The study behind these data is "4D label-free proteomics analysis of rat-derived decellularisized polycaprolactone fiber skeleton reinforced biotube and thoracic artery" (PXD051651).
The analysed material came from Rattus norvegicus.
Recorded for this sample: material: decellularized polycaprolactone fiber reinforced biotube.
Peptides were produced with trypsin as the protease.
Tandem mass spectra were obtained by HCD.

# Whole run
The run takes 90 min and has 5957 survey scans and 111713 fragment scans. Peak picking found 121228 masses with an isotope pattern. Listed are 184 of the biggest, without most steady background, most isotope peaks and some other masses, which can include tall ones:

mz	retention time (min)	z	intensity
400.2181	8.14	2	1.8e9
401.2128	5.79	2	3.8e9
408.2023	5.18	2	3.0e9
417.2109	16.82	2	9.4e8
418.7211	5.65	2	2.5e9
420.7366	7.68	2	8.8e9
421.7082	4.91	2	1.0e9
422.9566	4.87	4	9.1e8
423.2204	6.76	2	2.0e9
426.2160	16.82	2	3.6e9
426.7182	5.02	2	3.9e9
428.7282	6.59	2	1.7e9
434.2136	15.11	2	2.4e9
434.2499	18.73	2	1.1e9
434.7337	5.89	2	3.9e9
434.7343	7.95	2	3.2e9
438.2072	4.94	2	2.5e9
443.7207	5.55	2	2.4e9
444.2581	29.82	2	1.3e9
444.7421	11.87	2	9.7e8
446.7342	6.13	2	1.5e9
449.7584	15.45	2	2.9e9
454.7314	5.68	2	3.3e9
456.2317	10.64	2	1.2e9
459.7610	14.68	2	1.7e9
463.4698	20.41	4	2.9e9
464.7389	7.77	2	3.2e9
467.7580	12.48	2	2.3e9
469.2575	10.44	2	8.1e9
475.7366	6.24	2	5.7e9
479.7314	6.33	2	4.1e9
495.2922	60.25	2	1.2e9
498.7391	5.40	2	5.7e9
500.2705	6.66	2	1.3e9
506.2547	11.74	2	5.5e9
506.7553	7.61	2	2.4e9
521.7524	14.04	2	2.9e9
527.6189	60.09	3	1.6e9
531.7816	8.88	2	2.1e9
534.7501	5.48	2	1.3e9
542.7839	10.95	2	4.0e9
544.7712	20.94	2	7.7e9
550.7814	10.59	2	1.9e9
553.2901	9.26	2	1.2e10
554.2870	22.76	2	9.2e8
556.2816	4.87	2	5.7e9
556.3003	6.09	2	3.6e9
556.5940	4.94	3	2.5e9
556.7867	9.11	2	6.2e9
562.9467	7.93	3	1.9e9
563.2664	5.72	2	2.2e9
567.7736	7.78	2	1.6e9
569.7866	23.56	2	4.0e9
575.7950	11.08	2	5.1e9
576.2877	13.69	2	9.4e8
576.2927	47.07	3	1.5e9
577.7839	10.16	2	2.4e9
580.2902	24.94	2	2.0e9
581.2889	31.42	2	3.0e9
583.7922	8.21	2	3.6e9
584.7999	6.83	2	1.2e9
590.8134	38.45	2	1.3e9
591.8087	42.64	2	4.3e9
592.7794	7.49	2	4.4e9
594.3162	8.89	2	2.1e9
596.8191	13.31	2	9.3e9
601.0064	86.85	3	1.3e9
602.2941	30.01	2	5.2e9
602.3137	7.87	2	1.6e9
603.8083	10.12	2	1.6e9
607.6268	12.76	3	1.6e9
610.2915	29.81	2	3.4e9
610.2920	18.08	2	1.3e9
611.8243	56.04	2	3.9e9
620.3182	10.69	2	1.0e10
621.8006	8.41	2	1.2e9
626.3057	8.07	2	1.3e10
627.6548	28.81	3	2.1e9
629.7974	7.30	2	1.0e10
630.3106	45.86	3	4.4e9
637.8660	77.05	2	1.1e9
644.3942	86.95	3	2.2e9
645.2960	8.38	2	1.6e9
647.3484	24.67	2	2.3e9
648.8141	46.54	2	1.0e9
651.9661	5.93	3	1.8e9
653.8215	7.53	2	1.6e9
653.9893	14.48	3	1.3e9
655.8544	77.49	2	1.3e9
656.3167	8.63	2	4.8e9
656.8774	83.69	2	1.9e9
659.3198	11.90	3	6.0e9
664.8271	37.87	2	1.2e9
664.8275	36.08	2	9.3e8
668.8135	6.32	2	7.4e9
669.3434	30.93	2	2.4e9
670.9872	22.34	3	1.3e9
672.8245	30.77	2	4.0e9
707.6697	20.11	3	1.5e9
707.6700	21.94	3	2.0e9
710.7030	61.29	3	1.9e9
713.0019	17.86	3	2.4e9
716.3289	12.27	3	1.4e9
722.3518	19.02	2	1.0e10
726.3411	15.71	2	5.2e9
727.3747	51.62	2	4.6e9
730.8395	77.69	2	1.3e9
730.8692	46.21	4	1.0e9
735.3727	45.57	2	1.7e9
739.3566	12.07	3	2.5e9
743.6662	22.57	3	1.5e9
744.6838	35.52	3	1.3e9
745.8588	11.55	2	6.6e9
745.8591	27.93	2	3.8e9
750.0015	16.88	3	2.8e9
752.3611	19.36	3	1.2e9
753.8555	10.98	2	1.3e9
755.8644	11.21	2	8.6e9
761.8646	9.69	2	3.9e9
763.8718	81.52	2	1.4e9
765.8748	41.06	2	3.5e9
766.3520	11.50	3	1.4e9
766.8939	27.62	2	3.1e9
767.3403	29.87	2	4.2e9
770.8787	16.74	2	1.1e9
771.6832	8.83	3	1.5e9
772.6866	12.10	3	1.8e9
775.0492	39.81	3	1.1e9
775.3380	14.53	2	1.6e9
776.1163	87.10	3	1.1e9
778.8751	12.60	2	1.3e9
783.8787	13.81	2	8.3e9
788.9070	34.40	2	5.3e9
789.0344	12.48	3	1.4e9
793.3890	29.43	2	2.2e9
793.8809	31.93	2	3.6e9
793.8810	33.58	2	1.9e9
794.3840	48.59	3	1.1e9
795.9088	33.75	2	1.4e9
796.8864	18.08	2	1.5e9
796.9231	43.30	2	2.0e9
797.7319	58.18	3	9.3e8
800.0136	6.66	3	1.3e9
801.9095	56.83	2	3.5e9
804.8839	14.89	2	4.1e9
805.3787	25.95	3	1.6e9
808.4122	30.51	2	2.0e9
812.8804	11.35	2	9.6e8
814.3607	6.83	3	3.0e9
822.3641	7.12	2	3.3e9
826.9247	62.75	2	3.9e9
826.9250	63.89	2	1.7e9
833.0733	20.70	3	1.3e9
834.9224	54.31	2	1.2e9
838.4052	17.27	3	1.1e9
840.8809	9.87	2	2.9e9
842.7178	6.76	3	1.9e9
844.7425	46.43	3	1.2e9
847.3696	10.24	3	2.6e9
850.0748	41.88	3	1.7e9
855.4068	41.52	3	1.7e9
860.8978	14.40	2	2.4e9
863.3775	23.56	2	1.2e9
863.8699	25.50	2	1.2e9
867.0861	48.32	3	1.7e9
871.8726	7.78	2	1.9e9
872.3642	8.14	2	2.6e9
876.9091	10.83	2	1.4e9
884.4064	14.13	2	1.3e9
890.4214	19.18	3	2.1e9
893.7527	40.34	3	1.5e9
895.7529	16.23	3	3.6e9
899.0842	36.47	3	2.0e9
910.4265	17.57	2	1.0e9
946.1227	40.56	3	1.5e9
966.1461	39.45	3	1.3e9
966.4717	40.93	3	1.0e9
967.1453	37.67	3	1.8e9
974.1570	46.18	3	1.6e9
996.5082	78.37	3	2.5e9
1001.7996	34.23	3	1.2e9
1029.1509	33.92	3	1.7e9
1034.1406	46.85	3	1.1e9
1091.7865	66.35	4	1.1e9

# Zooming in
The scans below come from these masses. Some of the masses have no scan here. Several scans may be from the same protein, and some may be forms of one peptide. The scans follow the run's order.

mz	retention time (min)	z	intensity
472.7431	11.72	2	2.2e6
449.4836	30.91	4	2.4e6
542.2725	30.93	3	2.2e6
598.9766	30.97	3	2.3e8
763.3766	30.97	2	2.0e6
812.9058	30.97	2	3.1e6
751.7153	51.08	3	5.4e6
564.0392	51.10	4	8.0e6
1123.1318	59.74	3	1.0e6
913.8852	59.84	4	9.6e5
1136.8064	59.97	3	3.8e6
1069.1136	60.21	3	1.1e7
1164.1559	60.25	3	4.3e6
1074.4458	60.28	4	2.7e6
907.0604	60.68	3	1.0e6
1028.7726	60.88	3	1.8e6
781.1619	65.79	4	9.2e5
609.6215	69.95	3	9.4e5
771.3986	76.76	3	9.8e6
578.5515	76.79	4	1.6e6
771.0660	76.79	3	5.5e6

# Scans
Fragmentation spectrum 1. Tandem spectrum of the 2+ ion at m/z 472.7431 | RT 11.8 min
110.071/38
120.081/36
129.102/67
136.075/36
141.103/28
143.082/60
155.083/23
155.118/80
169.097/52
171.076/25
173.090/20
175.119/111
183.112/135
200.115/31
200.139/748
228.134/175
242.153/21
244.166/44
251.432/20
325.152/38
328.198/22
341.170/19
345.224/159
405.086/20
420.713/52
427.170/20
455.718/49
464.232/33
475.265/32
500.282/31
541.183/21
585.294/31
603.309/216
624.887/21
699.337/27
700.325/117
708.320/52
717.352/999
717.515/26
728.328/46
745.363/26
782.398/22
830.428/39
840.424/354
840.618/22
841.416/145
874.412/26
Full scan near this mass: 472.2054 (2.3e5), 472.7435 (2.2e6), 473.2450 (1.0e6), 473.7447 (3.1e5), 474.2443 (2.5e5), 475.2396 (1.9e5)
Match: NLNEQ(+0.98)GLR
How sure: 0.98
Other possibilities: none
Source protein: Collagen alpha-2(VI) chain (Col6a2, A6JKC0)
Interpreted peaks: 717.352 is y6, 200.139 is a2, 603.309 is y5, 228.134 is b2, 345.224 is y3, 700.325 is y6-NH3, 175.119 is y1, 325.152 is b3-NH3, 464.232 is precursor-NH3^2, 585.294 is y5-H2O, 699.337 is y6-H2O, 328.198 is y3-NH3

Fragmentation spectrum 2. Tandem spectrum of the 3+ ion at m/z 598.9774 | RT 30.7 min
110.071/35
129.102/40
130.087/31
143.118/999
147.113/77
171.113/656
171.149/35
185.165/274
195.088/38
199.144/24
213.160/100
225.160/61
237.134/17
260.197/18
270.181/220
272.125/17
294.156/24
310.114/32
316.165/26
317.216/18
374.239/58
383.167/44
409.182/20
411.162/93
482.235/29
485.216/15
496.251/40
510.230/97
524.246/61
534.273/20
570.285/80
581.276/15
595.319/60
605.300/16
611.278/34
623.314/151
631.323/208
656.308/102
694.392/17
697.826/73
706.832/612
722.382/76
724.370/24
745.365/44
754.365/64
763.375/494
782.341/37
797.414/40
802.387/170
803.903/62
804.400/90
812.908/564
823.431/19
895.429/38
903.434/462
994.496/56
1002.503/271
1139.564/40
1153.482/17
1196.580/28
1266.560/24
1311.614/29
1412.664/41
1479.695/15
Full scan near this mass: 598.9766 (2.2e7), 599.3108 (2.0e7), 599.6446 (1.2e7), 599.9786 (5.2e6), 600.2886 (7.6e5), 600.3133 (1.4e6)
Match: AVVITDGHVTGNPC(+57.02)GGIK
How sure: 0.99
Other possibilities: none
Source protein: Collagen alpha-2(VI) chain (Col6a2, A6JKC0)
Interpreted peaks: 143.118 is a2, 171.113 is b2, 706.832 is y14^2, 812.908 is y16^2, 763.375 is y15^2, 903.434 is y9, 185.165 is int. VI-CO, 1002.503 is y10, 270.181 is b3, 631.323 is y6, 802.387 is y8, 656.308 is y13^2, 213.160 is int. VI, 411.162 is int. TDGH, 804.400 is y16-NH3^2, 570.285 is y11^2, 147.113 is y1, 697.826 is y14-H2O^2, 754.365 is y15-H2O^2, 803.903 is y16-H2O^2, 374.239 is y4, 745.365 is y7, 1412.664 is y14, 1139.564 is y11, 129.102 is y1-H2O, 195.088 is int. GH, 110.071 is H immonium, 171.149 is int. VV-CO, 310.114 is int. DGH, 130.087 is y1-NH3, 1311.614 is y13, 1196.580 is y12, 316.165 is y6^2, 294.156 is int. GHV, 199.144 is int. VV, 409.182 is int. DGHV, 534.273 is y5, 260.197 is y2, 317.216 is y3, 237.134 is int. HV, 485.216 is int. PC(+57.02)GGI

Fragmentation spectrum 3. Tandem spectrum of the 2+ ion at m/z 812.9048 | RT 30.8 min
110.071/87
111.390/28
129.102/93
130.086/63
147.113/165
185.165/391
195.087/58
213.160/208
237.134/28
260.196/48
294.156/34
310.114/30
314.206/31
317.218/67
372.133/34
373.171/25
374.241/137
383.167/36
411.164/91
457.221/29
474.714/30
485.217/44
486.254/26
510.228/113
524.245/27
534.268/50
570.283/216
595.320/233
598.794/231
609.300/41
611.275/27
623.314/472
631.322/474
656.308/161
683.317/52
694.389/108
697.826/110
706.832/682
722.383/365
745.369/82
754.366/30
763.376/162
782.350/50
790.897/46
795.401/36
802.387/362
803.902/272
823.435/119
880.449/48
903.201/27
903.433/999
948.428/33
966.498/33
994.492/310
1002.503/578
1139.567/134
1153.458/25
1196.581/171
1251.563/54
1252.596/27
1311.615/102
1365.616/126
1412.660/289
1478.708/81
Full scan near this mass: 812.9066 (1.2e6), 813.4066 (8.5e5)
Against scan 2, the neutral mass is about 170.12 Da lighter. The two peak together, so the shorter may have broken off the longer in the ion source. The peaks in common include that scan's y11, y11^2, y12, y13, y13^2, y14, y14^2 and y15^2.
Match: VITDGHVTGNPC(+57.02)GGIK
How sure: 0.99
Other possibilities: none
Source protein: Collagen alpha-2(VI) chain (Col6a2, A6JKC0)
Interpreted peaks: 903.433 is y9, 706.832 is y14^2, 1002.503 is y10, 631.322 is y6, 623.314 is b6, 185.165 is a2, 722.383 is b7, 802.387 is y8, 994.492 is b10, 1412.660 is y14, 803.902 is precursor-H2O^2, 595.320 is a6, 598.794 is y12^2, 570.283 is y11^2, 213.160 is b2, 1196.581 is y12, 147.113 is y1, 763.376 is y15^2, 656.308 is y13^2, 374.241 is y4, 1139.567 is y11, 1365.616 is b14, 823.435 is b8, 697.826 is y14-H2O^2, 694.389 is a7, 1311.615 is y13, 129.102 is y1-H2O, 411.164 is int. TDGH, 110.071 is H immonium, 745.369 is y7, 1478.708 is b15, 317.218 is y3, 130.086 is y1-NH3, 195.087 is int. GH, 683.317 is b14^2, 534.268 is y5, 880.449 is b9, 260.196 is y2, 485.217 is int. PC(+57.02)GGI, 294.156 is int. GHV, 372.133 is int. NPC(+57.02), 966.498 is a10, 314.206 is b3, 754.366 is y15-H2O^2, 310.114 is int. DGH, 237.134 is int. HV, 486.254 is b5

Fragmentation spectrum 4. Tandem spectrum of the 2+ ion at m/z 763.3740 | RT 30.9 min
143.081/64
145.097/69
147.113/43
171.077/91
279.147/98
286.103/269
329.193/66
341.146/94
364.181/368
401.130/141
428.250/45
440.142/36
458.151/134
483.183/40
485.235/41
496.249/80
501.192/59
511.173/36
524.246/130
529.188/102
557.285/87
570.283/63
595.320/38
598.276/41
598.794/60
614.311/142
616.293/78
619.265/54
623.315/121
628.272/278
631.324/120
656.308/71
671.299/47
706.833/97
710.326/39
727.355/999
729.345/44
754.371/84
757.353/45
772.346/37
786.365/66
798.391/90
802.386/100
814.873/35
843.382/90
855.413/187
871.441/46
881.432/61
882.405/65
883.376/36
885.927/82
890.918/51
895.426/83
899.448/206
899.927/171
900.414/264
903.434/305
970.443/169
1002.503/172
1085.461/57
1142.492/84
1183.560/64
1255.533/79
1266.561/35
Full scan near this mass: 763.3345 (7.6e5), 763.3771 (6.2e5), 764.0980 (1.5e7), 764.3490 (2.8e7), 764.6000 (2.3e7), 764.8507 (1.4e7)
Compared with scan 3, the neutral mass is about 99.06 Da lighter. The two peak together, so the shorter may have broken off the longer in the ion source. Shared peaks include that scan's y6, y8, y9, y10, y11^2, y12^2, y13^2 and y14^2. Shifted by that mass: that scan's b6 to 524.246 (b5 here), b7 to 623.315 (b6 here), b10 to 895.426 (b9 here), b14 to 1266.561 (b13 here).
Match: ITDGHVTGNPC(+57.02)GGIK
How sure: 0.99
Other possibilities: none
Source protein: Collagen alpha-2(VI) chain (Col6a2, A6JKC0)
Interpreted peaks: 903.434 is y9, 1002.503 is y10, 524.246 is b5, 623.315 is b6, 631.324 is y6, 802.386 is y8, 706.833 is y14^2, 754.371 is precursor-H2O^2, 895.426 is b9, 496.249 is a5, 656.308 is y13^2, 570.283 is y11^2, 598.794 is y12^2, 147.113 is y1, 595.320 is a6, 1266.561 is b13

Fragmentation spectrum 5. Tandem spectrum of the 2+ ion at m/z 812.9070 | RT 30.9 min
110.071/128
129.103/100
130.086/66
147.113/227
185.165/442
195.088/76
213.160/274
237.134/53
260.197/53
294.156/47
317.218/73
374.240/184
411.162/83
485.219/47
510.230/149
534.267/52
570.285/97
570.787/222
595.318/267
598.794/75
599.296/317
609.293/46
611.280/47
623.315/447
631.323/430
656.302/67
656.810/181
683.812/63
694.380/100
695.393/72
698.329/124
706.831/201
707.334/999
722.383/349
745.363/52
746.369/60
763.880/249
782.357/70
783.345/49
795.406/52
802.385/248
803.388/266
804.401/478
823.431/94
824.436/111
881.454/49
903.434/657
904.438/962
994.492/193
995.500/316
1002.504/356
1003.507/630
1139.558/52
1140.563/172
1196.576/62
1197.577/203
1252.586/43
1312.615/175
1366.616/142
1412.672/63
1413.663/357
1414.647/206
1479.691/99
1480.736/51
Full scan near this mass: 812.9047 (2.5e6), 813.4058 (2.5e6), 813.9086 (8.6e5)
The same precursor as scan 3 and at about the same time. The peaks in common include scan 3's y10, y11, y11^2, y12, y12^2, y13^2, y14 and y14^2.
Match: VITDGHVTGNPC(+57.02)GGIK
How sure: 0.99
Other possibilities: none
Source protein: Collagen alpha-2(VI) chain (Col6a2, A6JKC0)
Interpreted peaks: 903.434 is y9, 804.401 is precursor-NH3^2, 623.315 is b6, 185.165 is a2, 631.323 is y6, 1002.504 is y10, 722.383 is b7, 213.160 is b2, 595.318 is a6, 802.385 is y8, 147.113 is y1, 706.831 is y14^2, 994.492 is b10, 374.240 is y4, 110.071 is H immonium, 129.103 is y1-H2O, 570.285 is y11^2, 823.431 is b8, 411.162 is int. TDGH, 195.088 is int. GH, 598.794 is y12^2, 317.218 is y3, 656.302 is y13^2, 130.086 is y1-NH3, 1412.672 is y14, 1196.576 is y12, 237.134 is int. HV, 260.197 is y2, 745.363 is y7, 1139.558 is y11, 534.267 is y5, 485.219 is int. PC(+57.02)GGI, 294.156 is int. GHV

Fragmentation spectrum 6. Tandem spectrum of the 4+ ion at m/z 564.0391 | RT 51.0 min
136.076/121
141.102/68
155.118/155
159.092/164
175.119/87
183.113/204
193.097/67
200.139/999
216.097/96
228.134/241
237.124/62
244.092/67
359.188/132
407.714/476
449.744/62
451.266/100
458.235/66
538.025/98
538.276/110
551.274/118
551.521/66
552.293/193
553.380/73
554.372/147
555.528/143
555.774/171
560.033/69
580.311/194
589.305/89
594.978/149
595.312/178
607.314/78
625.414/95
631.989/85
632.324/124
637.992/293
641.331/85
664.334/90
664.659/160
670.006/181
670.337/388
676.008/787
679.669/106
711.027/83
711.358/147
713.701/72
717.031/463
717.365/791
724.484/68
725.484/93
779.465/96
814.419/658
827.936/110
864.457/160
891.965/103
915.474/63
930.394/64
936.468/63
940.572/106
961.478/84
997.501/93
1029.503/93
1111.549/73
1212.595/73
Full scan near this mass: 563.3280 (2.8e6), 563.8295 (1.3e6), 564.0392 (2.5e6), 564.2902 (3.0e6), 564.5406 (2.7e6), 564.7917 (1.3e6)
Match: NLNEQGLRDIANTPHELYR
How sure: 0.99
Other possibilities: none
Source protein: Collagen alpha-2(VI) chain (Col6a2, A6JKC0)
Interpreted peaks: 200.139 is a2, 717.365 is y5, 676.008 is y17^3, 814.419 is y6, 407.714 is y6^2, 637.992 is y16^3, 228.134 is b2, 580.311 is y4, 552.293 is y14^3, 595.312 is y15^3+i, 594.978 is y15^3, 711.358 is b13-H2O^2, 359.188 is y5^2, 136.076 is Y immonium, 827.936 is y14^2, 891.965 is y15^2, 451.266 is y3, 216.097 is int. NT, 1029.503 is y8, 175.119 is y1, 607.314 is y10^2, 713.701 is y18^3, 244.092 is int. NE, 458.235 is y7^2, 915.474 is y7

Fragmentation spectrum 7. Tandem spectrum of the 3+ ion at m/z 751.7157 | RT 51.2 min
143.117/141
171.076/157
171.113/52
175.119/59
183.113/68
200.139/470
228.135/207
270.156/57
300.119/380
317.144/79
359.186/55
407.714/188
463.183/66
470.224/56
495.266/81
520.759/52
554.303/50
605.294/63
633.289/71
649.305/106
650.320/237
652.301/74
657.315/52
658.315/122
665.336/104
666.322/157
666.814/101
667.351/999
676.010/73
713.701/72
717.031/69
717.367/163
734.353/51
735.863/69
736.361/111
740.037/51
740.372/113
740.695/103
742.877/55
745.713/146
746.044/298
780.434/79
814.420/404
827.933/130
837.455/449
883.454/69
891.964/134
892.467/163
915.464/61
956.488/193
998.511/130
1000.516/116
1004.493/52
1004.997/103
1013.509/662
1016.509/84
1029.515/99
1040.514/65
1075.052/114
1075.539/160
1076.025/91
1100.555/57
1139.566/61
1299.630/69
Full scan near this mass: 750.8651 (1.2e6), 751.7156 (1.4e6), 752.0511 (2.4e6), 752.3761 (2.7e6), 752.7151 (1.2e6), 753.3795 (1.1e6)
Same neutral mass as scan 6, in a different charge state and at about the same time. Shared peaks include that scan's y6, y6^2, y7, y8, y14^2, y15^2, y17^3 and y18^3.
Match: NLNEQGLRDIANTPHELYR
How sure: 0.99
Other possibilities: none
Source protein: Collagen alpha-2(VI) chain (Col6a2, A6JKC0)
Interpreted peaks: 1013.509 is y17^2, 200.139 is a2, 814.420 is y6, 746.044 is precursor-NH3^3, 228.135 is b2, 956.488 is y16^2, 407.714 is y6^2, 892.467 is y15^2+i, 717.367 is y5, 745.713 is precursor-H2O^3, 143.117 is int. GL-CO, 891.964 is y15^2, 827.933 is y14^2, 1004.997 is y17-NH3^2, 1029.515 is y8, 676.010 is y17^3, 713.701 is y18^3, 883.454 is y15-NH3^2, 1040.514 is b9, 915.464 is y7, 175.119 is y1, 1100.555 is y9, 742.877 is y12^2, 359.186 is y5^2, 1004.493 is y17-H2O^2, 520.759 is b9^2, 171.113 is int. GL

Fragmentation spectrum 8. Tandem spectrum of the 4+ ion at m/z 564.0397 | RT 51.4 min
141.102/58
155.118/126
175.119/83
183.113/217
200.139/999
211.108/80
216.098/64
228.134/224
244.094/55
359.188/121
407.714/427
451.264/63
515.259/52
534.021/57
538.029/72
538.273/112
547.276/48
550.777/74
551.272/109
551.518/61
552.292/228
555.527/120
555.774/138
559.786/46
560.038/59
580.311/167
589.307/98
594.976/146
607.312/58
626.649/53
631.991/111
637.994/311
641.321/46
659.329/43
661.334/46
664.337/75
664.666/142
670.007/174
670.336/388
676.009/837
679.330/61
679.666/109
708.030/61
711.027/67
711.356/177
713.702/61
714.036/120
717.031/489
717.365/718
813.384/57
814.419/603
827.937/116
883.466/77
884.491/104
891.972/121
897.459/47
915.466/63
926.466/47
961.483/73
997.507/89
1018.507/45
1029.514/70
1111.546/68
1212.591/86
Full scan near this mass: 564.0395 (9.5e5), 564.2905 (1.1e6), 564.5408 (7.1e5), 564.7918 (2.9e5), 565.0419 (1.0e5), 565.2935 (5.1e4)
The same precursor as scan 6 and at about the same time. Recurring here: scan 6's y8, y14^2, y14^3, y15^2, y15^3, y16^3, y17^3 and y18^3.
Match: NLNEQGLRDIANTPHELYR
How sure: 0.99
Other possibilities: none
Source protein: Collagen alpha-2(VI) chain (Col6a2, A6JKC0)
Interpreted peaks: 200.139 is a2, 676.009 is y17^3, 717.365 is y5, 814.419 is y6, 407.714 is y6^2, 637.994 is y16^3, 552.292 is y14^3, 228.134 is b2, 711.356 is b13-H2O^2, 580.311 is y4, 594.976 is y15^3, 891.972 is y15^2, 359.188 is y5^2, 714.036 is y18^3+i, 827.937 is y14^2, 175.119 is y1, 211.108 is b2-NH3, 550.777 is y9^2, 1029.514 is y8, 216.098 is int. NT, 451.264 is y3, 915.466 is y7, 713.702 is y18^3, 560.038 is precursor-NH3^4+i, 244.094 is int. NE, 515.259 is y8^2, 897.459 is y7-H2O, 559.786 is precursor-NH3^4, 661.334 is b12-NH3^2

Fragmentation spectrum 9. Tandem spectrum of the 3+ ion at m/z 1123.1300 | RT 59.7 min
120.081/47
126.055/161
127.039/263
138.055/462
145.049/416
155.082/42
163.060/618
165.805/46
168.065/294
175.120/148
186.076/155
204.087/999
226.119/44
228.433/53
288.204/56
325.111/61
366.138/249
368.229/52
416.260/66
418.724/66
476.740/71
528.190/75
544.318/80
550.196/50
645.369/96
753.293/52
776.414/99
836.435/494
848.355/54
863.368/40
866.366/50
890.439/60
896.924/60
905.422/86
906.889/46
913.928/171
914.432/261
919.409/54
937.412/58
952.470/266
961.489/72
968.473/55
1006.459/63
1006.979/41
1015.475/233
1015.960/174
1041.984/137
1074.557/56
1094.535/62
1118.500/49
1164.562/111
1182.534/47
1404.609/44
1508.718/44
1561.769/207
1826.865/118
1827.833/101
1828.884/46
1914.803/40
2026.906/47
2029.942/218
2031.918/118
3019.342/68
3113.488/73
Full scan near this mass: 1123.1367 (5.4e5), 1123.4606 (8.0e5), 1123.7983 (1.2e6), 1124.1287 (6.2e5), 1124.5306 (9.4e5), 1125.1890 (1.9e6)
Match: GTFTDC(+57.02)ALAN(+1540.53)MTQQIR
How sure: 0.90
Other possibilities: none
Source protein: Collagen alpha-2(VI) chain (Col6a2, A6JKC0)
Interpreted peaks: 204.087 is oxonium HexNAc, 138.055 is oxonium HexNAc fragment, 168.065 is oxonium HexNAc-2H2O, 914.432 is Y0^2+i, 366.138 is oxonium HexHexNAc, 1015.475 is Y1^2, 2029.942 is Y1, 913.928 is Y0^2, 186.076 is oxonium HexNAc-H2O, 175.120 is y1, 1826.865 is Y0, 776.414 is y6, 645.369 is y5, 544.318 is y4, 528.190 is oxonium Hex2HexNAc, 961.489 is y8, 416.260 is y3, 890.439 is y7, 937.412 is b9, 1074.557 is y9, 288.204 is y2, 848.355 is b8-H2O, 919.409 is b9-H2O, 753.293 is b7, 866.366 is b8, 120.081 is F immonium

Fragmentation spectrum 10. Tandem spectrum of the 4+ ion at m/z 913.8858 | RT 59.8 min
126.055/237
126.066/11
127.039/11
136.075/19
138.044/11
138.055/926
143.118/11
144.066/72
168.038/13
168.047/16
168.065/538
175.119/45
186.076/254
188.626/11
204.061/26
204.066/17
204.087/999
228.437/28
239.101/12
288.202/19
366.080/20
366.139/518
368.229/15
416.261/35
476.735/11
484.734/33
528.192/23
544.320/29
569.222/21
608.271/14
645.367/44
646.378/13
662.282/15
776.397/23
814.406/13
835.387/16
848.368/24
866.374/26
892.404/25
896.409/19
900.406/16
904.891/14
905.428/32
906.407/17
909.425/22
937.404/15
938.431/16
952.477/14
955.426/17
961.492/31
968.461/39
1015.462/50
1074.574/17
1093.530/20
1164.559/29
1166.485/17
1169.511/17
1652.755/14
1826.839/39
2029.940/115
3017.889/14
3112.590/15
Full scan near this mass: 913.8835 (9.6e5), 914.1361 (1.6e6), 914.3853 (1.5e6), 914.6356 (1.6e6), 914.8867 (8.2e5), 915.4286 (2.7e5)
Match: GTFTDC(+57.02)ALAN(+1825.66)MTQQIR
How sure: 0.90
Other possibilities: none
Source protein: Collagen alpha-2(VI) chain (Col6a2, A6JKC0)
Interpreted peaks: 204.087 is oxonium HexNAc, 138.055 is oxonium HexNAc fragment, 168.065 is oxonium HexNAc-2H2O, 366.139 is oxonium HexHexNAc, 186.076 is oxonium HexNAc-H2O, 2029.940 is Y1, 144.066 is oxonium HexNAc fragment, 1015.462 is Y1^2, 175.119 is y1, 645.367 is y5, 1826.839 is Y0, 416.261 is y3, 961.492 is y8, 544.320 is y4, 866.374 is b8, 848.368 is b8-H2O, 776.397 is y6, 528.192 is oxonium Hex2HexNAc, 288.202 is y2, 1074.574 is y9, 937.404 is b9, 1652.755 is b15

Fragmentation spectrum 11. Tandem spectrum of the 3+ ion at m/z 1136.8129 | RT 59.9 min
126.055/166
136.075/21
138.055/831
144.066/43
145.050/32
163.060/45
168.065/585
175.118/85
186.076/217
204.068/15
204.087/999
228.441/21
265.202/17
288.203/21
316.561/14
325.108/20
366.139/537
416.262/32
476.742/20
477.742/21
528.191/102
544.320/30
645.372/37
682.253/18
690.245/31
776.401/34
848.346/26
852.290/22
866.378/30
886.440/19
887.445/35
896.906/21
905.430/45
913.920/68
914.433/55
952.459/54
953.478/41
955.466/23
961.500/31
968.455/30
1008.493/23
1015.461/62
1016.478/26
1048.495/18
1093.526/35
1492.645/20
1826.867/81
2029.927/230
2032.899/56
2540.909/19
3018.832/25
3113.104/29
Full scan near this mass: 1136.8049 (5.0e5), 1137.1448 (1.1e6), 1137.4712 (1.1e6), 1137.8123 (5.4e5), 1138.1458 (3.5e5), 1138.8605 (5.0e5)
Match: GTFTDC(+57.02)ALAN(+1581.56)MTQQIR
How sure: 0.90
Other possibilities: none
Source protein: Collagen alpha-2(VI) chain (Col6a2, A6JKC0)
Interpreted peaks: 204.087 is oxonium HexNAc, 138.055 is oxonium HexNAc fragment, 168.065 is oxonium HexNAc-2H2O, 366.139 is oxonium HexHexNAc, 2029.927 is Y1, 186.076 is oxonium HexNAc-H2O, 528.191 is oxonium Hex2HexNAc, 175.118 is y1, 1826.867 is Y0, 913.920 is Y0^2, 1015.461 is Y1^2, 144.066 is oxonium HexNAc fragment, 645.372 is y5, 776.401 is y6, 416.262 is y3, 961.500 is y8, 544.320 is y4, 866.378 is b8, 848.346 is b8-H2O, 288.203 is y2, 682.253 is b6

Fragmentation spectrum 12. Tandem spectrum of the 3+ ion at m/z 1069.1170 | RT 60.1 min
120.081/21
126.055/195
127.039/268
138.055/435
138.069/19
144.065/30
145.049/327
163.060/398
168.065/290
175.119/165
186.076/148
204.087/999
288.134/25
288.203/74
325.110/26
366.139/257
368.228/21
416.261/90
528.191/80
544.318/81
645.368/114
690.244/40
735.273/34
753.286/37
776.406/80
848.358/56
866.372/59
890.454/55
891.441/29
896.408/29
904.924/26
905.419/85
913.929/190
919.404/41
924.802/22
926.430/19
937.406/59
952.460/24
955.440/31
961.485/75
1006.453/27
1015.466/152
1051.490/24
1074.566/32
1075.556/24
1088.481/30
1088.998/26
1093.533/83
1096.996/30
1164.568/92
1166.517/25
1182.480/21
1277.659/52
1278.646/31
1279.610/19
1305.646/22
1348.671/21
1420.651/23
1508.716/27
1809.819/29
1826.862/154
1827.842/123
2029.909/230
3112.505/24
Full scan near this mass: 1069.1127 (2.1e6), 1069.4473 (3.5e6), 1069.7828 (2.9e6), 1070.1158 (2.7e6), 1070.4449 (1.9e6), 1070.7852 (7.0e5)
Match: GTFTDC(+57.02)ALAN(+1378.48)MTQQIR
How sure: 0.90
Other possibilities: none
Source protein: Collagen alpha-2(VI) chain (Col6a2, A6JKC0)
Interpreted peaks: 204.087 is oxonium HexNAc, 138.055 is oxonium HexNAc fragment, 168.065 is oxonium HexNAc-2H2O, 366.139 is oxonium HexHexNAc, 2029.909 is Y1, 913.929 is Y0^2, 175.119 is y1, 1826.862 is Y0, 1015.466 is Y1^2, 186.076 is oxonium HexNAc-H2O, 645.368 is y5, 416.261 is y3, 544.318 is y4, 776.406 is y6, 528.191 is oxonium Hex2HexNAc, 961.485 is y8, 288.203 is y2, 937.406 is b9, 866.372 is b8, 848.358 is b8-H2O, 890.454 is y7, 919.404 is b9-H2O, 753.286 is b7, 735.273 is b7-H2O, 1074.566 is y9, 144.065 is oxonium HexNAc fragment, 288.134 is b3-H2O, 1420.651 is y12, 1305.646 is y11, 120.081 is F immonium, 1182.480 is b11

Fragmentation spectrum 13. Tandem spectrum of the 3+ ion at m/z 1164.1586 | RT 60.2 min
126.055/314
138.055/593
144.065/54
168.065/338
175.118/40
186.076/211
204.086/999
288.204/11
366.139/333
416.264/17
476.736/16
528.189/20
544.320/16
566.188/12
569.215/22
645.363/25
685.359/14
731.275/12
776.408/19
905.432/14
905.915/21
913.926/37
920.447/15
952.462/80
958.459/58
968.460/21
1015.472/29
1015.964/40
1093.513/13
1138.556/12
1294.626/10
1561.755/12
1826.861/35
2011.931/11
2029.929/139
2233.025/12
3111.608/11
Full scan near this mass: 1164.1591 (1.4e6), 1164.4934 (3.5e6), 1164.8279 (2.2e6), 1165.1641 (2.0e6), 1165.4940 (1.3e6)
Match: GTFTDC(+57.02)ALAN(+1663.61)MTQQIR
How sure: 0.90
Other possibilities: none
Source protein: Collagen alpha-2(VI) chain (Col6a2, A6JKC0)
Interpreted peaks: 204.086 is oxonium HexNAc, 138.055 is oxonium HexNAc fragment, 168.065 is oxonium HexNAc-2H2O, 366.139 is oxonium HexHexNAc, 186.076 is oxonium HexNAc-H2O, 2029.929 is Y1, 144.065 is oxonium HexNAc fragment, 175.118 is y1, 913.926 is Y0^2, 1826.861 is Y0, 1015.472 is Y1^2, 645.363 is y5, 528.189 is oxonium Hex2HexNAc, 776.408 is y6, 416.264 is y3, 544.320 is y4, 2233.025 is Y2, 288.204 is y2

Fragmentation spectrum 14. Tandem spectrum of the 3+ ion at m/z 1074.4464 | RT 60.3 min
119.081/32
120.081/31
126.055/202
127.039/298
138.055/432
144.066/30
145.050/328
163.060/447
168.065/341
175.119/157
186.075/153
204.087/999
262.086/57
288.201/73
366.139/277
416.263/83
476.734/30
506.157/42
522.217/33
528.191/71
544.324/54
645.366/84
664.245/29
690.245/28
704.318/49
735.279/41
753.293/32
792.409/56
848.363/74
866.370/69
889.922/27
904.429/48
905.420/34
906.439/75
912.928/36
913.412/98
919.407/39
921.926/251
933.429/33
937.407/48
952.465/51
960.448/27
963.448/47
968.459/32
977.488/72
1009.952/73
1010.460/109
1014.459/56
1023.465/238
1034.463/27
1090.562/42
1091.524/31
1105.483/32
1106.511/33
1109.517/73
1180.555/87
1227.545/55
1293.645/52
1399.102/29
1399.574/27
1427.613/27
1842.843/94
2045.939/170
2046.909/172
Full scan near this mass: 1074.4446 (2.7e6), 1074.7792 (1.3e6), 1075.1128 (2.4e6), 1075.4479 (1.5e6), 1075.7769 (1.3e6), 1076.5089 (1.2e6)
Match: GTFTDC(+57.02)ALAN(+1378.48)M(+15.99)TQQIR
How sure: 0.90
Other possibilities: none
Source protein: Collagen alpha-2(VI) chain (Col6a2, A6JKC0)
Interpreted peaks: 204.087 is oxonium HexNAc, 138.055 is oxonium HexNAc fragment, 168.065 is oxonium HexNAc-2H2O, 366.139 is oxonium HexHexNAc, 921.926 is Y0^2, 1023.465 is Y1^2, 2045.939 is Y1, 175.119 is y1, 186.075 is oxonium HexNAc-H2O, 1842.843 is Y0, 645.366 is y5, 416.263 is y3, 906.439 is y7, 848.363 is b8-H2O, 288.201 is y2, 977.488 is y8, 528.191 is oxonium Hex2HexNAc, 866.370 is b8, 262.086 is int. NM(+15.99), 792.409 is y6, 544.324 is y4, 937.407 is b9, 1090.562 is y9, 735.279 is b7-H2O, 919.407 is b9-H2O, 522.217 is b5, 753.293 is b7, 120.081 is F immonium, 144.066 is oxonium HexNAc fragment, 664.245 is b6-H2O, 960.448 is y8-NH3, 1427.613 is b13

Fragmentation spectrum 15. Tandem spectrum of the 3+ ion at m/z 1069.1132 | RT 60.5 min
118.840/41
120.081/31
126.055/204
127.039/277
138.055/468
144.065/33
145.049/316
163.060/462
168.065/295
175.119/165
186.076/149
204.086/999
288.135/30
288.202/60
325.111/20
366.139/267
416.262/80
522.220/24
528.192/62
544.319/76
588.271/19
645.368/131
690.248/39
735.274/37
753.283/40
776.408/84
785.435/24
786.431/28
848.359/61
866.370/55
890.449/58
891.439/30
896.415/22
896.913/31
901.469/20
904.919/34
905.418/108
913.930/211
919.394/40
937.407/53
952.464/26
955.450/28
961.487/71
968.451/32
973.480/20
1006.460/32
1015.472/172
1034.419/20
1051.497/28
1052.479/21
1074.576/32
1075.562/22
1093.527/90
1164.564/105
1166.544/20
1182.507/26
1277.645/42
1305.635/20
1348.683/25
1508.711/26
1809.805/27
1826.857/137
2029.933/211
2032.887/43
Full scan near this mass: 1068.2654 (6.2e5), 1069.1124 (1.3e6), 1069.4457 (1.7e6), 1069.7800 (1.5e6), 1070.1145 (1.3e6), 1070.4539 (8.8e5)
Match: GTFTDC(+57.02)ALAN(+1378.48)MTQQIR
How sure: 0.90
Other possibilities: none
Source protein: Collagen alpha-2(VI) chain (Col6a2, A6JKC0)
Interpreted peaks: 204.086 is oxonium HexNAc, 138.055 is oxonium HexNAc fragment, 168.065 is oxonium HexNAc-2H2O, 366.139 is oxonium HexHexNAc, 2029.933 is Y1, 913.930 is Y0^2, 1015.472 is Y1^2, 175.119 is y1, 186.076 is oxonium HexNAc-H2O, 1826.857 is Y0, 645.368 is y5, 776.408 is y6, 416.262 is y3, 544.319 is y4, 961.487 is y8, 528.192 is oxonium Hex2HexNAc, 848.359 is b8-H2O, 288.202 is y2, 890.449 is y7, 866.370 is b8, 937.407 is b9, 753.283 is b7, 919.394 is b9-H2O, 735.274 is b7-H2O, 144.065 is oxonium HexNAc fragment, 1074.576 is y9, 120.081 is F immonium, 288.135 is b3-H2O, 522.220 is b5, 1305.635 is y11, 1034.419 is b10-NH3

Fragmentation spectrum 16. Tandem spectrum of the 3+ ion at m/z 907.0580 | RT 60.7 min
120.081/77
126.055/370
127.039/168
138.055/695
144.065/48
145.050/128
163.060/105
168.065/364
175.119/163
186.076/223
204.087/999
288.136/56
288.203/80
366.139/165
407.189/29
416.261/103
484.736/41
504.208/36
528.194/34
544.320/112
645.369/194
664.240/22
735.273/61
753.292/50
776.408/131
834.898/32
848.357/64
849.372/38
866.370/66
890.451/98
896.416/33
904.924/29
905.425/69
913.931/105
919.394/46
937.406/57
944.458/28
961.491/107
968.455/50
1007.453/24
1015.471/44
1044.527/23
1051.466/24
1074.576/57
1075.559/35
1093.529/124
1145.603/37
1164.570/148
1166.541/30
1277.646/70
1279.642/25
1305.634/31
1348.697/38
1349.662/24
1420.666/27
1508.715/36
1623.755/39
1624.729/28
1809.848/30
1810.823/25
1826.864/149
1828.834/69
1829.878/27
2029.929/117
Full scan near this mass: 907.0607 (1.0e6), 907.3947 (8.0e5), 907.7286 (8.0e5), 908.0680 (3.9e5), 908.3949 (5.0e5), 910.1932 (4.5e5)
Match: GTFTDC(+57.02)ALAN(+892.32)MTQQIR
How sure: 0.90
Other possibilities: none
Source protein: Collagen alpha-2(VI) chain (Col6a2, A6JKC0)
Interpreted peaks: 204.087 is oxonium HexNAc, 138.055 is oxonium HexNAc fragment, 168.065 is oxonium HexNAc-2H2O, 186.076 is oxonium HexNAc-H2O, 645.369 is y5, 366.139 is oxonium HexHexNAc, 175.119 is y1, 1826.864 is Y0, 776.408 is y6, 2029.929 is Y1, 544.320 is y4, 961.491 is y8, 913.931 is Y0^2, 416.261 is y3, 890.451 is y7, 288.203 is y2, 120.081 is F immonium, 866.370 is b8, 848.357 is b8-H2O, 735.273 is b7-H2O, 937.406 is b9, 1074.576 is y9, 288.136 is b3-H2O, 753.292 is b7, 144.065 is oxonium HexNAc fragment, 919.394 is b9-H2O, 1015.471 is Y1^2, 1145.603 is y10, 504.208 is b5-H2O, 528.194 is oxonium Hex2HexNAc, 834.898 is y14^2, 1305.634 is y11, 407.189 is b4, 944.458 is y8-NH3, 1420.666 is y12, 664.240 is b6-H2O

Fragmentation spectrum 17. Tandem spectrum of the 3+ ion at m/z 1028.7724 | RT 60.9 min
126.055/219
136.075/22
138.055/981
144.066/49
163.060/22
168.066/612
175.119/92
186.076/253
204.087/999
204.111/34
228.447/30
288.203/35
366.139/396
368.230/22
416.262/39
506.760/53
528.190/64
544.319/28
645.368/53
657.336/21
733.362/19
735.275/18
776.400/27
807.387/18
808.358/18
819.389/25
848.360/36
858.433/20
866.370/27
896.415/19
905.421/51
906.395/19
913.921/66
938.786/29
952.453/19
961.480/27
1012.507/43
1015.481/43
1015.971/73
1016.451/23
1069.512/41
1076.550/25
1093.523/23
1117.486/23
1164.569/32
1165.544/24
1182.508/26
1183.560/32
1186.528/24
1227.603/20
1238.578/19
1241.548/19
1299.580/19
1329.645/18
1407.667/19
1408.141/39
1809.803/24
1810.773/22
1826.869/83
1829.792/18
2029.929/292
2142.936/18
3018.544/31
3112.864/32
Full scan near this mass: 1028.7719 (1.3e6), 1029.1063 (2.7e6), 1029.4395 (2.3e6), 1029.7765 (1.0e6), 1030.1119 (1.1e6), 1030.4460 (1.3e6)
Match: GTFTDC(+57.02)ALAN(+1257.45)MTQQIR
How sure: 0.90
Other possibilities: none
Source protein: Collagen alpha-2(VI) chain (Col6a2, A6JKC0)
Interpreted peaks: 204.087 is oxonium HexNAc, 138.055 is oxonium HexNAc fragment, 168.066 is oxonium HexNAc-2H2O, 366.139 is oxonium HexHexNAc, 2029.929 is Y1, 186.076 is oxonium HexNAc-H2O, 175.119 is y1, 1826.869 is Y0, 913.921 is Y0^2, 528.190 is oxonium Hex2HexNAc, 645.368 is y5, 144.066 is oxonium HexNAc fragment, 1015.481 is Y1^2, 416.262 is y3, 848.360 is b8-H2O, 288.203 is y2, 544.319 is y4, 776.400 is y6, 866.370 is b8, 961.480 is y8, 735.275 is b7-H2O

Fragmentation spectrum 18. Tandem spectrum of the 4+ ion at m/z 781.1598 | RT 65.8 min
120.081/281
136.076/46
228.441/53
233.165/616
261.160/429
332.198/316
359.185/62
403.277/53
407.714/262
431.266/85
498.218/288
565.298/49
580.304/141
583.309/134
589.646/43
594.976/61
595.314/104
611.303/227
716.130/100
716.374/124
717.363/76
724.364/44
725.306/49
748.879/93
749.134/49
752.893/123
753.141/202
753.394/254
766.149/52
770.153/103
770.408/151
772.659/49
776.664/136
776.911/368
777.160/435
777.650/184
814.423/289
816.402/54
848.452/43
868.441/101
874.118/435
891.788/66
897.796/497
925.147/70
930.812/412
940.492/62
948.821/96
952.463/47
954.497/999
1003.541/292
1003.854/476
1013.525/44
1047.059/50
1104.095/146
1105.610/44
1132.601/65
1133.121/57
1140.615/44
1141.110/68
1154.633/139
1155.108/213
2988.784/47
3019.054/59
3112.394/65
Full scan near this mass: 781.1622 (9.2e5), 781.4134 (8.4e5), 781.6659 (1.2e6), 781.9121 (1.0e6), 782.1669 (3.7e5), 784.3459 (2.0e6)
Relative to scan 8, the neutral mass is about 868.48 Da heavier. The peaks in common include scan 8's y4, y5, y5^2, y6, y6^2 and y15^3.
Match: LFAVAPNRNLNEQGLRDIANTPHELYR
How sure: 0.90
Other possibilities: none
Source protein: Collagen alpha-2(VI) chain (Col6a2, A6JKC0)
Interpreted peaks: 954.497 is y25^3, 233.165 is a2, 897.796 is y23^3, 777.160 is precursor-NH3^4+i, 874.118 is y22^3, 261.160 is b2, 930.812 is y24^3, 776.911 is precursor-NH3^4, 332.198 is b3, 814.423 is y6, 120.081 is F immonium, 407.714 is y6^2, 753.394 is y26^4+2i, 753.141 is y26^4+i, 1104.095 is b20^2, 580.304 is y4, 1154.633 is b21^2, 776.664 is precursor-H2O^4, 716.374 is y25^4+i, 752.893 is y26^4, 595.314 is y15^3+i, 716.130 is y25^4, 431.266 is b4, 717.363 is y5, 359.185 is y5^2, 594.976 is y15^3, 1047.059 is b19^2, 136.076 is Y immonium, 1013.525 is y17^2

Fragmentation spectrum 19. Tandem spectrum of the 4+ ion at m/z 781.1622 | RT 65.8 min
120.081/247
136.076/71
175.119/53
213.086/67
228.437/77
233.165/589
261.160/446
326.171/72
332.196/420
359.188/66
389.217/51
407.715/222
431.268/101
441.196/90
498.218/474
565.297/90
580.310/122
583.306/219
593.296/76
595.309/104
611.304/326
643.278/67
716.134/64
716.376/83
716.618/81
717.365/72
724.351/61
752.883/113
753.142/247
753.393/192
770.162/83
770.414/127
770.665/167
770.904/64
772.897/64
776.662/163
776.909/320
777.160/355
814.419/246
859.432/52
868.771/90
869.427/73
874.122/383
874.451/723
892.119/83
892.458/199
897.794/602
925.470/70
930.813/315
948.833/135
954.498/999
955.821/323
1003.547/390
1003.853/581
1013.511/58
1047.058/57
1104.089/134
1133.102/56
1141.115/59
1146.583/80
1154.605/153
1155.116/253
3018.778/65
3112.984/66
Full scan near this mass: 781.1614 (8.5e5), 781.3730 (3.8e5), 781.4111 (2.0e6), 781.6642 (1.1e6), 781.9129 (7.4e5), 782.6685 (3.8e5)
The same precursor as scan 18 and at about the same time. Shared peaks include that scan's y5^2, y6, y6^2, y17^2, y22^3, y23^3, y24^3 and y25^3.
Match: LFAVAPNRNLNEQGLRDIANTPHELYR
How sure: 0.90
Other possibilities: none
Source protein: Collagen alpha-2(VI) chain (Col6a2, A6JKC0)
Interpreted peaks: 954.498 is y25^3, 874.451 is y22^3+i, 897.794 is y23^3, 233.165 is a2, 261.160 is b2, 332.196 is b3, 874.122 is y22^3, 777.160 is precursor-NH3^4+i, 776.909 is precursor-NH3^4, 930.813 is y24^3, 1155.116 is b21^2+i, 120.081 is F immonium, 814.419 is y6, 407.715 is y6^2, 776.662 is precursor-H2O^4, 1154.605 is b21^2, 1104.089 is b20^2, 580.310 is y4, 431.268 is b4, 717.365 is y5, 136.076 is Y immonium, 359.188 is y5^2, 1013.511 is y17^2, 1047.058 is b19^2, 175.119 is y1, 389.217 is int. FAVA

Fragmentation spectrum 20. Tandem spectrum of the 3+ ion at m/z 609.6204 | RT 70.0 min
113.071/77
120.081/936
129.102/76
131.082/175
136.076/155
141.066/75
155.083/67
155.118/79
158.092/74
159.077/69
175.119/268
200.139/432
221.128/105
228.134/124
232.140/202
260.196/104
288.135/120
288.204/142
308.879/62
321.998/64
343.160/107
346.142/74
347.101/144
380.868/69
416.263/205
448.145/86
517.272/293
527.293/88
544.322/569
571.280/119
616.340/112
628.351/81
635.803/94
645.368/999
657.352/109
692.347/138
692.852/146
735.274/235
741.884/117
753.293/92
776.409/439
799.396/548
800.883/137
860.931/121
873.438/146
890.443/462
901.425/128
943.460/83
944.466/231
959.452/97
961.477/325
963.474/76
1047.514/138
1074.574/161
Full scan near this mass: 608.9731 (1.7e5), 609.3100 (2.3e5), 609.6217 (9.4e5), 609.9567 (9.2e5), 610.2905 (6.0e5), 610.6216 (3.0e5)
Match: GTFTDC(+57.02)ALANMTQQIR
How sure: 0.99
Other possibilities: none
Source protein: Collagen alpha-2(VI) chain (Col6a2, A6JKC0)
Interpreted peaks: 645.368 is y5, 120.081 is F immonium, 544.322 is y4, 776.409 is y6, 175.119 is y1, 735.274 is b7-H2O, 944.466 is y8-NH3, 416.263 is y3, 131.082 is a2, 1074.574 is y9, 347.101 is int. DC(+57.02)A, 288.204 is y2, 288.135 is b3-H2O, 753.293 is b7, 527.293 is y4-NH3, 141.066 is b2-H2O, 158.092 is y1-NH3, 159.077 is b2

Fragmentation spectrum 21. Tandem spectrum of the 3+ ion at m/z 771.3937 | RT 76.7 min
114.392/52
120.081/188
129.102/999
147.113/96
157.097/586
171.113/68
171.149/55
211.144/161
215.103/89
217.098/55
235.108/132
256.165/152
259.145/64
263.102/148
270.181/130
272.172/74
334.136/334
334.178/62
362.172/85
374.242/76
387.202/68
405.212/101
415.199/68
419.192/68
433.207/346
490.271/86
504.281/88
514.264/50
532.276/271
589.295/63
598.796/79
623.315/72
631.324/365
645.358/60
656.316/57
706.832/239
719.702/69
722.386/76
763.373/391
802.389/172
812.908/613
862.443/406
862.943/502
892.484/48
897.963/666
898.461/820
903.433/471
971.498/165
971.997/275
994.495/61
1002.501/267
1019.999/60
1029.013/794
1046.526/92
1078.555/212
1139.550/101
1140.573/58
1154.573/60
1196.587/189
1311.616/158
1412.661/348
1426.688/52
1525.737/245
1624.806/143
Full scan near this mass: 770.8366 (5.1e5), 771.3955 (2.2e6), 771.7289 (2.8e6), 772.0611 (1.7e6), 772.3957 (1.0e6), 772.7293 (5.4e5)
Relative to scan 2, this peptide measures about 517.25 Da heavier. Shared peaks include scan 2's y11, y12, y13, y13^2, y14, y14^2, y15^2 and y16^2.
Match: GVVN(+0.98)FAVVITDGHVTGNPC(+57.02)GGIK
How sure: 0.98
Other possibilities: none
Source protein: Collagen alpha-2(VI) chain (Col6a2, A6JKC0)
Interpreted peaks: 129.102 is a2, 898.461 is y18^2+i, 1029.013 is y20^2, 897.963 is y18^2, 812.908 is y16^2, 157.097 is b2, 862.943 is y17^2+i, 903.433 is y9, 862.443 is y17^2, 763.373 is y15^2, 631.324 is y6, 1412.661 is y14, 433.207 is int. VN(+0.98)FA, 971.997 is y19^2+i, 1002.501 is y10, 1525.737 is y15, 706.832 is y14^2, 1078.555 is y21^2, 1196.587 is y12, 120.081 is F immonium, 802.389 is y8, 971.498 is y19^2, 1311.616 is y13, 256.165 is b3, 263.102 is int. N(+0.98)F, 1624.806 is y16, 235.108 is int. N(+0.98)F-CO, 270.181 is int. AVV, 1139.550 is y11, 147.113 is y1, 215.103 is int. VN(+0.98), 362.172 is int. VN(+0.98)F, 598.796 is y12^2, 374.242 is y4, 171.113 is int. AV, 589.295 is b6, 1019.999 is y20-H2O^2, 656.316 is y13^2

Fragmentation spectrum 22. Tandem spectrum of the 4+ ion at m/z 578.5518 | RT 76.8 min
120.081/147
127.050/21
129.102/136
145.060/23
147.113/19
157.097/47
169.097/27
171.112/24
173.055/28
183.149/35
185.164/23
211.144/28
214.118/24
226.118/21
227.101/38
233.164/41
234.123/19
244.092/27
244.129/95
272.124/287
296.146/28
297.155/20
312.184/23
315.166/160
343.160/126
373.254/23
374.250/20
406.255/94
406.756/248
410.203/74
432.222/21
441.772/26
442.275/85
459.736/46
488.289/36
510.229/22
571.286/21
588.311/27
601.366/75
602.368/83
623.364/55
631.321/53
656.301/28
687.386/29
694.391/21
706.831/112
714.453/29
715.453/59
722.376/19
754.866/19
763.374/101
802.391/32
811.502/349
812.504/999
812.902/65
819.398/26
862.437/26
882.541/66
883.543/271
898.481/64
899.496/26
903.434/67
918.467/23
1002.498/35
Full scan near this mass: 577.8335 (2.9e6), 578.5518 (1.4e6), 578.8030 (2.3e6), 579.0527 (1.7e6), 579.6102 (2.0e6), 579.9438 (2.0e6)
Compared with scan 21, this peptide measures about 0.98 Da lighter. Shared peaks include that scan's y8, y9, y10, y13^2, y14^2, y15^2, y16^2 and y17^2. Moved by the same mass: scan 21's b6 to 588.311.
Match: GVVNFAVVITDGHVTGNPC(+57.02)GGIK
How sure: 0.99
Other possibilities: none
Source protein: Collagen alpha-2(VI) chain (Col6a2, A6JKC0)
Interpreted peaks: 120.081 is F immonium, 129.102 is a2, 706.831 is y14^2, 763.374 is y15^2, 903.434 is y9, 812.902 is y16^2, 631.321 is y6, 157.097 is b2, 1002.498 is y10, 802.391 is y8, 687.386 is b7, 656.301 is y13^2, 588.311 is b6, 862.437 is y17^2, 571.286 is b6-NH3, 147.113 is y1, 754.866 is y15-NH3^2

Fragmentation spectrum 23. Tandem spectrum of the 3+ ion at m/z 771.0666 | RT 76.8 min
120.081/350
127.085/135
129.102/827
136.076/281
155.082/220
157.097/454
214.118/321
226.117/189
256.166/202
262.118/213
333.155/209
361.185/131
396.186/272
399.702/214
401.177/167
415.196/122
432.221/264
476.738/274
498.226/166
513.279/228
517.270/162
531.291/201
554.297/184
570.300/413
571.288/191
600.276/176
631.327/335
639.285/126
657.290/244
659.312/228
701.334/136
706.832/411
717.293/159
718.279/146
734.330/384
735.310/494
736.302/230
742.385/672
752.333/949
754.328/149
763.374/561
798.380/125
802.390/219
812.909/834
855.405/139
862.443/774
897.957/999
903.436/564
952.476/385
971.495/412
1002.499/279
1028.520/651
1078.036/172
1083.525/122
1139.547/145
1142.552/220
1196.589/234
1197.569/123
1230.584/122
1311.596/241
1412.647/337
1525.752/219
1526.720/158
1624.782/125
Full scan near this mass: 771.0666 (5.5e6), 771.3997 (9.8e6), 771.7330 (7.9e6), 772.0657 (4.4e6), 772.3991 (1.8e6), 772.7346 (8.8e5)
The same neutral mass as scan 22, in a different charge state and at about the same time. Shared peaks include scan 22's y6, y8, y9, y10, y14^2, y15^2, y16^2 and y17^2.
Match: GVVNFAVVITDGHVTGNPC(+57.02)GGIK
How sure: 0.99
Other possibilities: none
Source protein: Collagen alpha-2(VI) chain (Col6a2, A6JKC0)
Interpreted peaks: 897.957 is y18^2, 812.909 is y16^2, 129.102 is a2, 862.443 is y17^2, 1028.520 is y20^2, 903.436 is y9, 763.374 is y15^2, 157.097 is b2, 570.300 is b6-H2O, 971.495 is y19^2, 706.832 is y14^2, 120.081 is F immonium, 1412.647 is y14, 631.327 is y6, 214.118 is int. VN, 1002.499 is y10, 432.221 is int. VNFA, 1311.596 is y13, 1196.589 is y12, 1525.752 is y15, 802.390 is y8, 262.118 is int. NF, 333.155 is int. NFA, 256.166 is b3, 571.288 is b6-NH3, 1078.036 is y21^2, 517.270 is b5, 1139.547 is y11, 361.185 is int. VNF, 1624.782 is y16

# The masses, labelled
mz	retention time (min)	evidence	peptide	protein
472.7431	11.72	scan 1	NLNEQ(+0.98)GLR	Col6a2
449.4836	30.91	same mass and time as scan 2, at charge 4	AVVITDGHVTGNPC(+57.02)GGIK	Col6a2
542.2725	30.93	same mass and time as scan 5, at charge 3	VITDGHVTGNPC(+57.02)GGIK	Col6a2
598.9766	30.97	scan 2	AVVITDGHVTGNPC(+57.02)GGIK	Col6a2
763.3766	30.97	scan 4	ITDGHVTGNPC(+57.02)GGIK	Col6a2
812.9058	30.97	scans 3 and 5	VITDGHVTGNPC(+57.02)GGIK	Col6a2
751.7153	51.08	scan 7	NLNEQGLRDIANTPHELYR	Col6a2
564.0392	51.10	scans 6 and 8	NLNEQGLRDIANTPHELYR	Col6a2
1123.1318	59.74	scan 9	GTFTDC(+57.02)ALAN(+1540.53)MTQQIR	Col6a2
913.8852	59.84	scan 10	GTFTDC(+57.02)ALAN(+1825.66)MTQQIR	Col6a2
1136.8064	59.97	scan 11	GTFTDC(+57.02)ALAN(+1581.56)MTQQIR	Col6a2
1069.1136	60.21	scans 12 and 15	GTFTDC(+57.02)ALAN(+1378.48)MTQQIR	Col6a2
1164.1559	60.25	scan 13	GTFTDC(+57.02)ALAN(+1663.61)MTQQIR	Col6a2
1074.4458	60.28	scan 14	GTFTDC(+57.02)ALAN(+1378.48)M(+15.99)TQQIR	Col6a2
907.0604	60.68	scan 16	GTFTDC(+57.02)ALAN(+892.32)MTQQIR	Col6a2
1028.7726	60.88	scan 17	GTFTDC(+57.02)ALAN(+1257.45)MTQQIR	Col6a2
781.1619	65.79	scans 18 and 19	LFAVAPNRNLNEQGLRDIANTPHELYR	Col6a2
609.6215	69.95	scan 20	GTFTDC(+57.02)ALANMTQQIR	Col6a2
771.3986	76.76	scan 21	GVVN(+0.98)FAVVITDGHVTGNPC(+57.02)GGIK	Col6a2
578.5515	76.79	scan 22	GVVNFAVVITDGHVTGNPC(+57.02)GGIK	Col6a2
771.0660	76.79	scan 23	GVVNFAVVITDGHVTGNPC(+57.02)GGIK	Col6a2

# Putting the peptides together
- Scans 1, 2, 3, 4, 5, 6, 7, 8, 9, 10, 11, 12, 13, 14, 15, 16, 17, 18, 19, 20, 21, 22 and 23: 8 peptides of Collagen alpha-2(VI) chain (Col6a2, A6JKC0). These scans cover residues 139-154, 160-182 and 195-221 of its 1027 residues.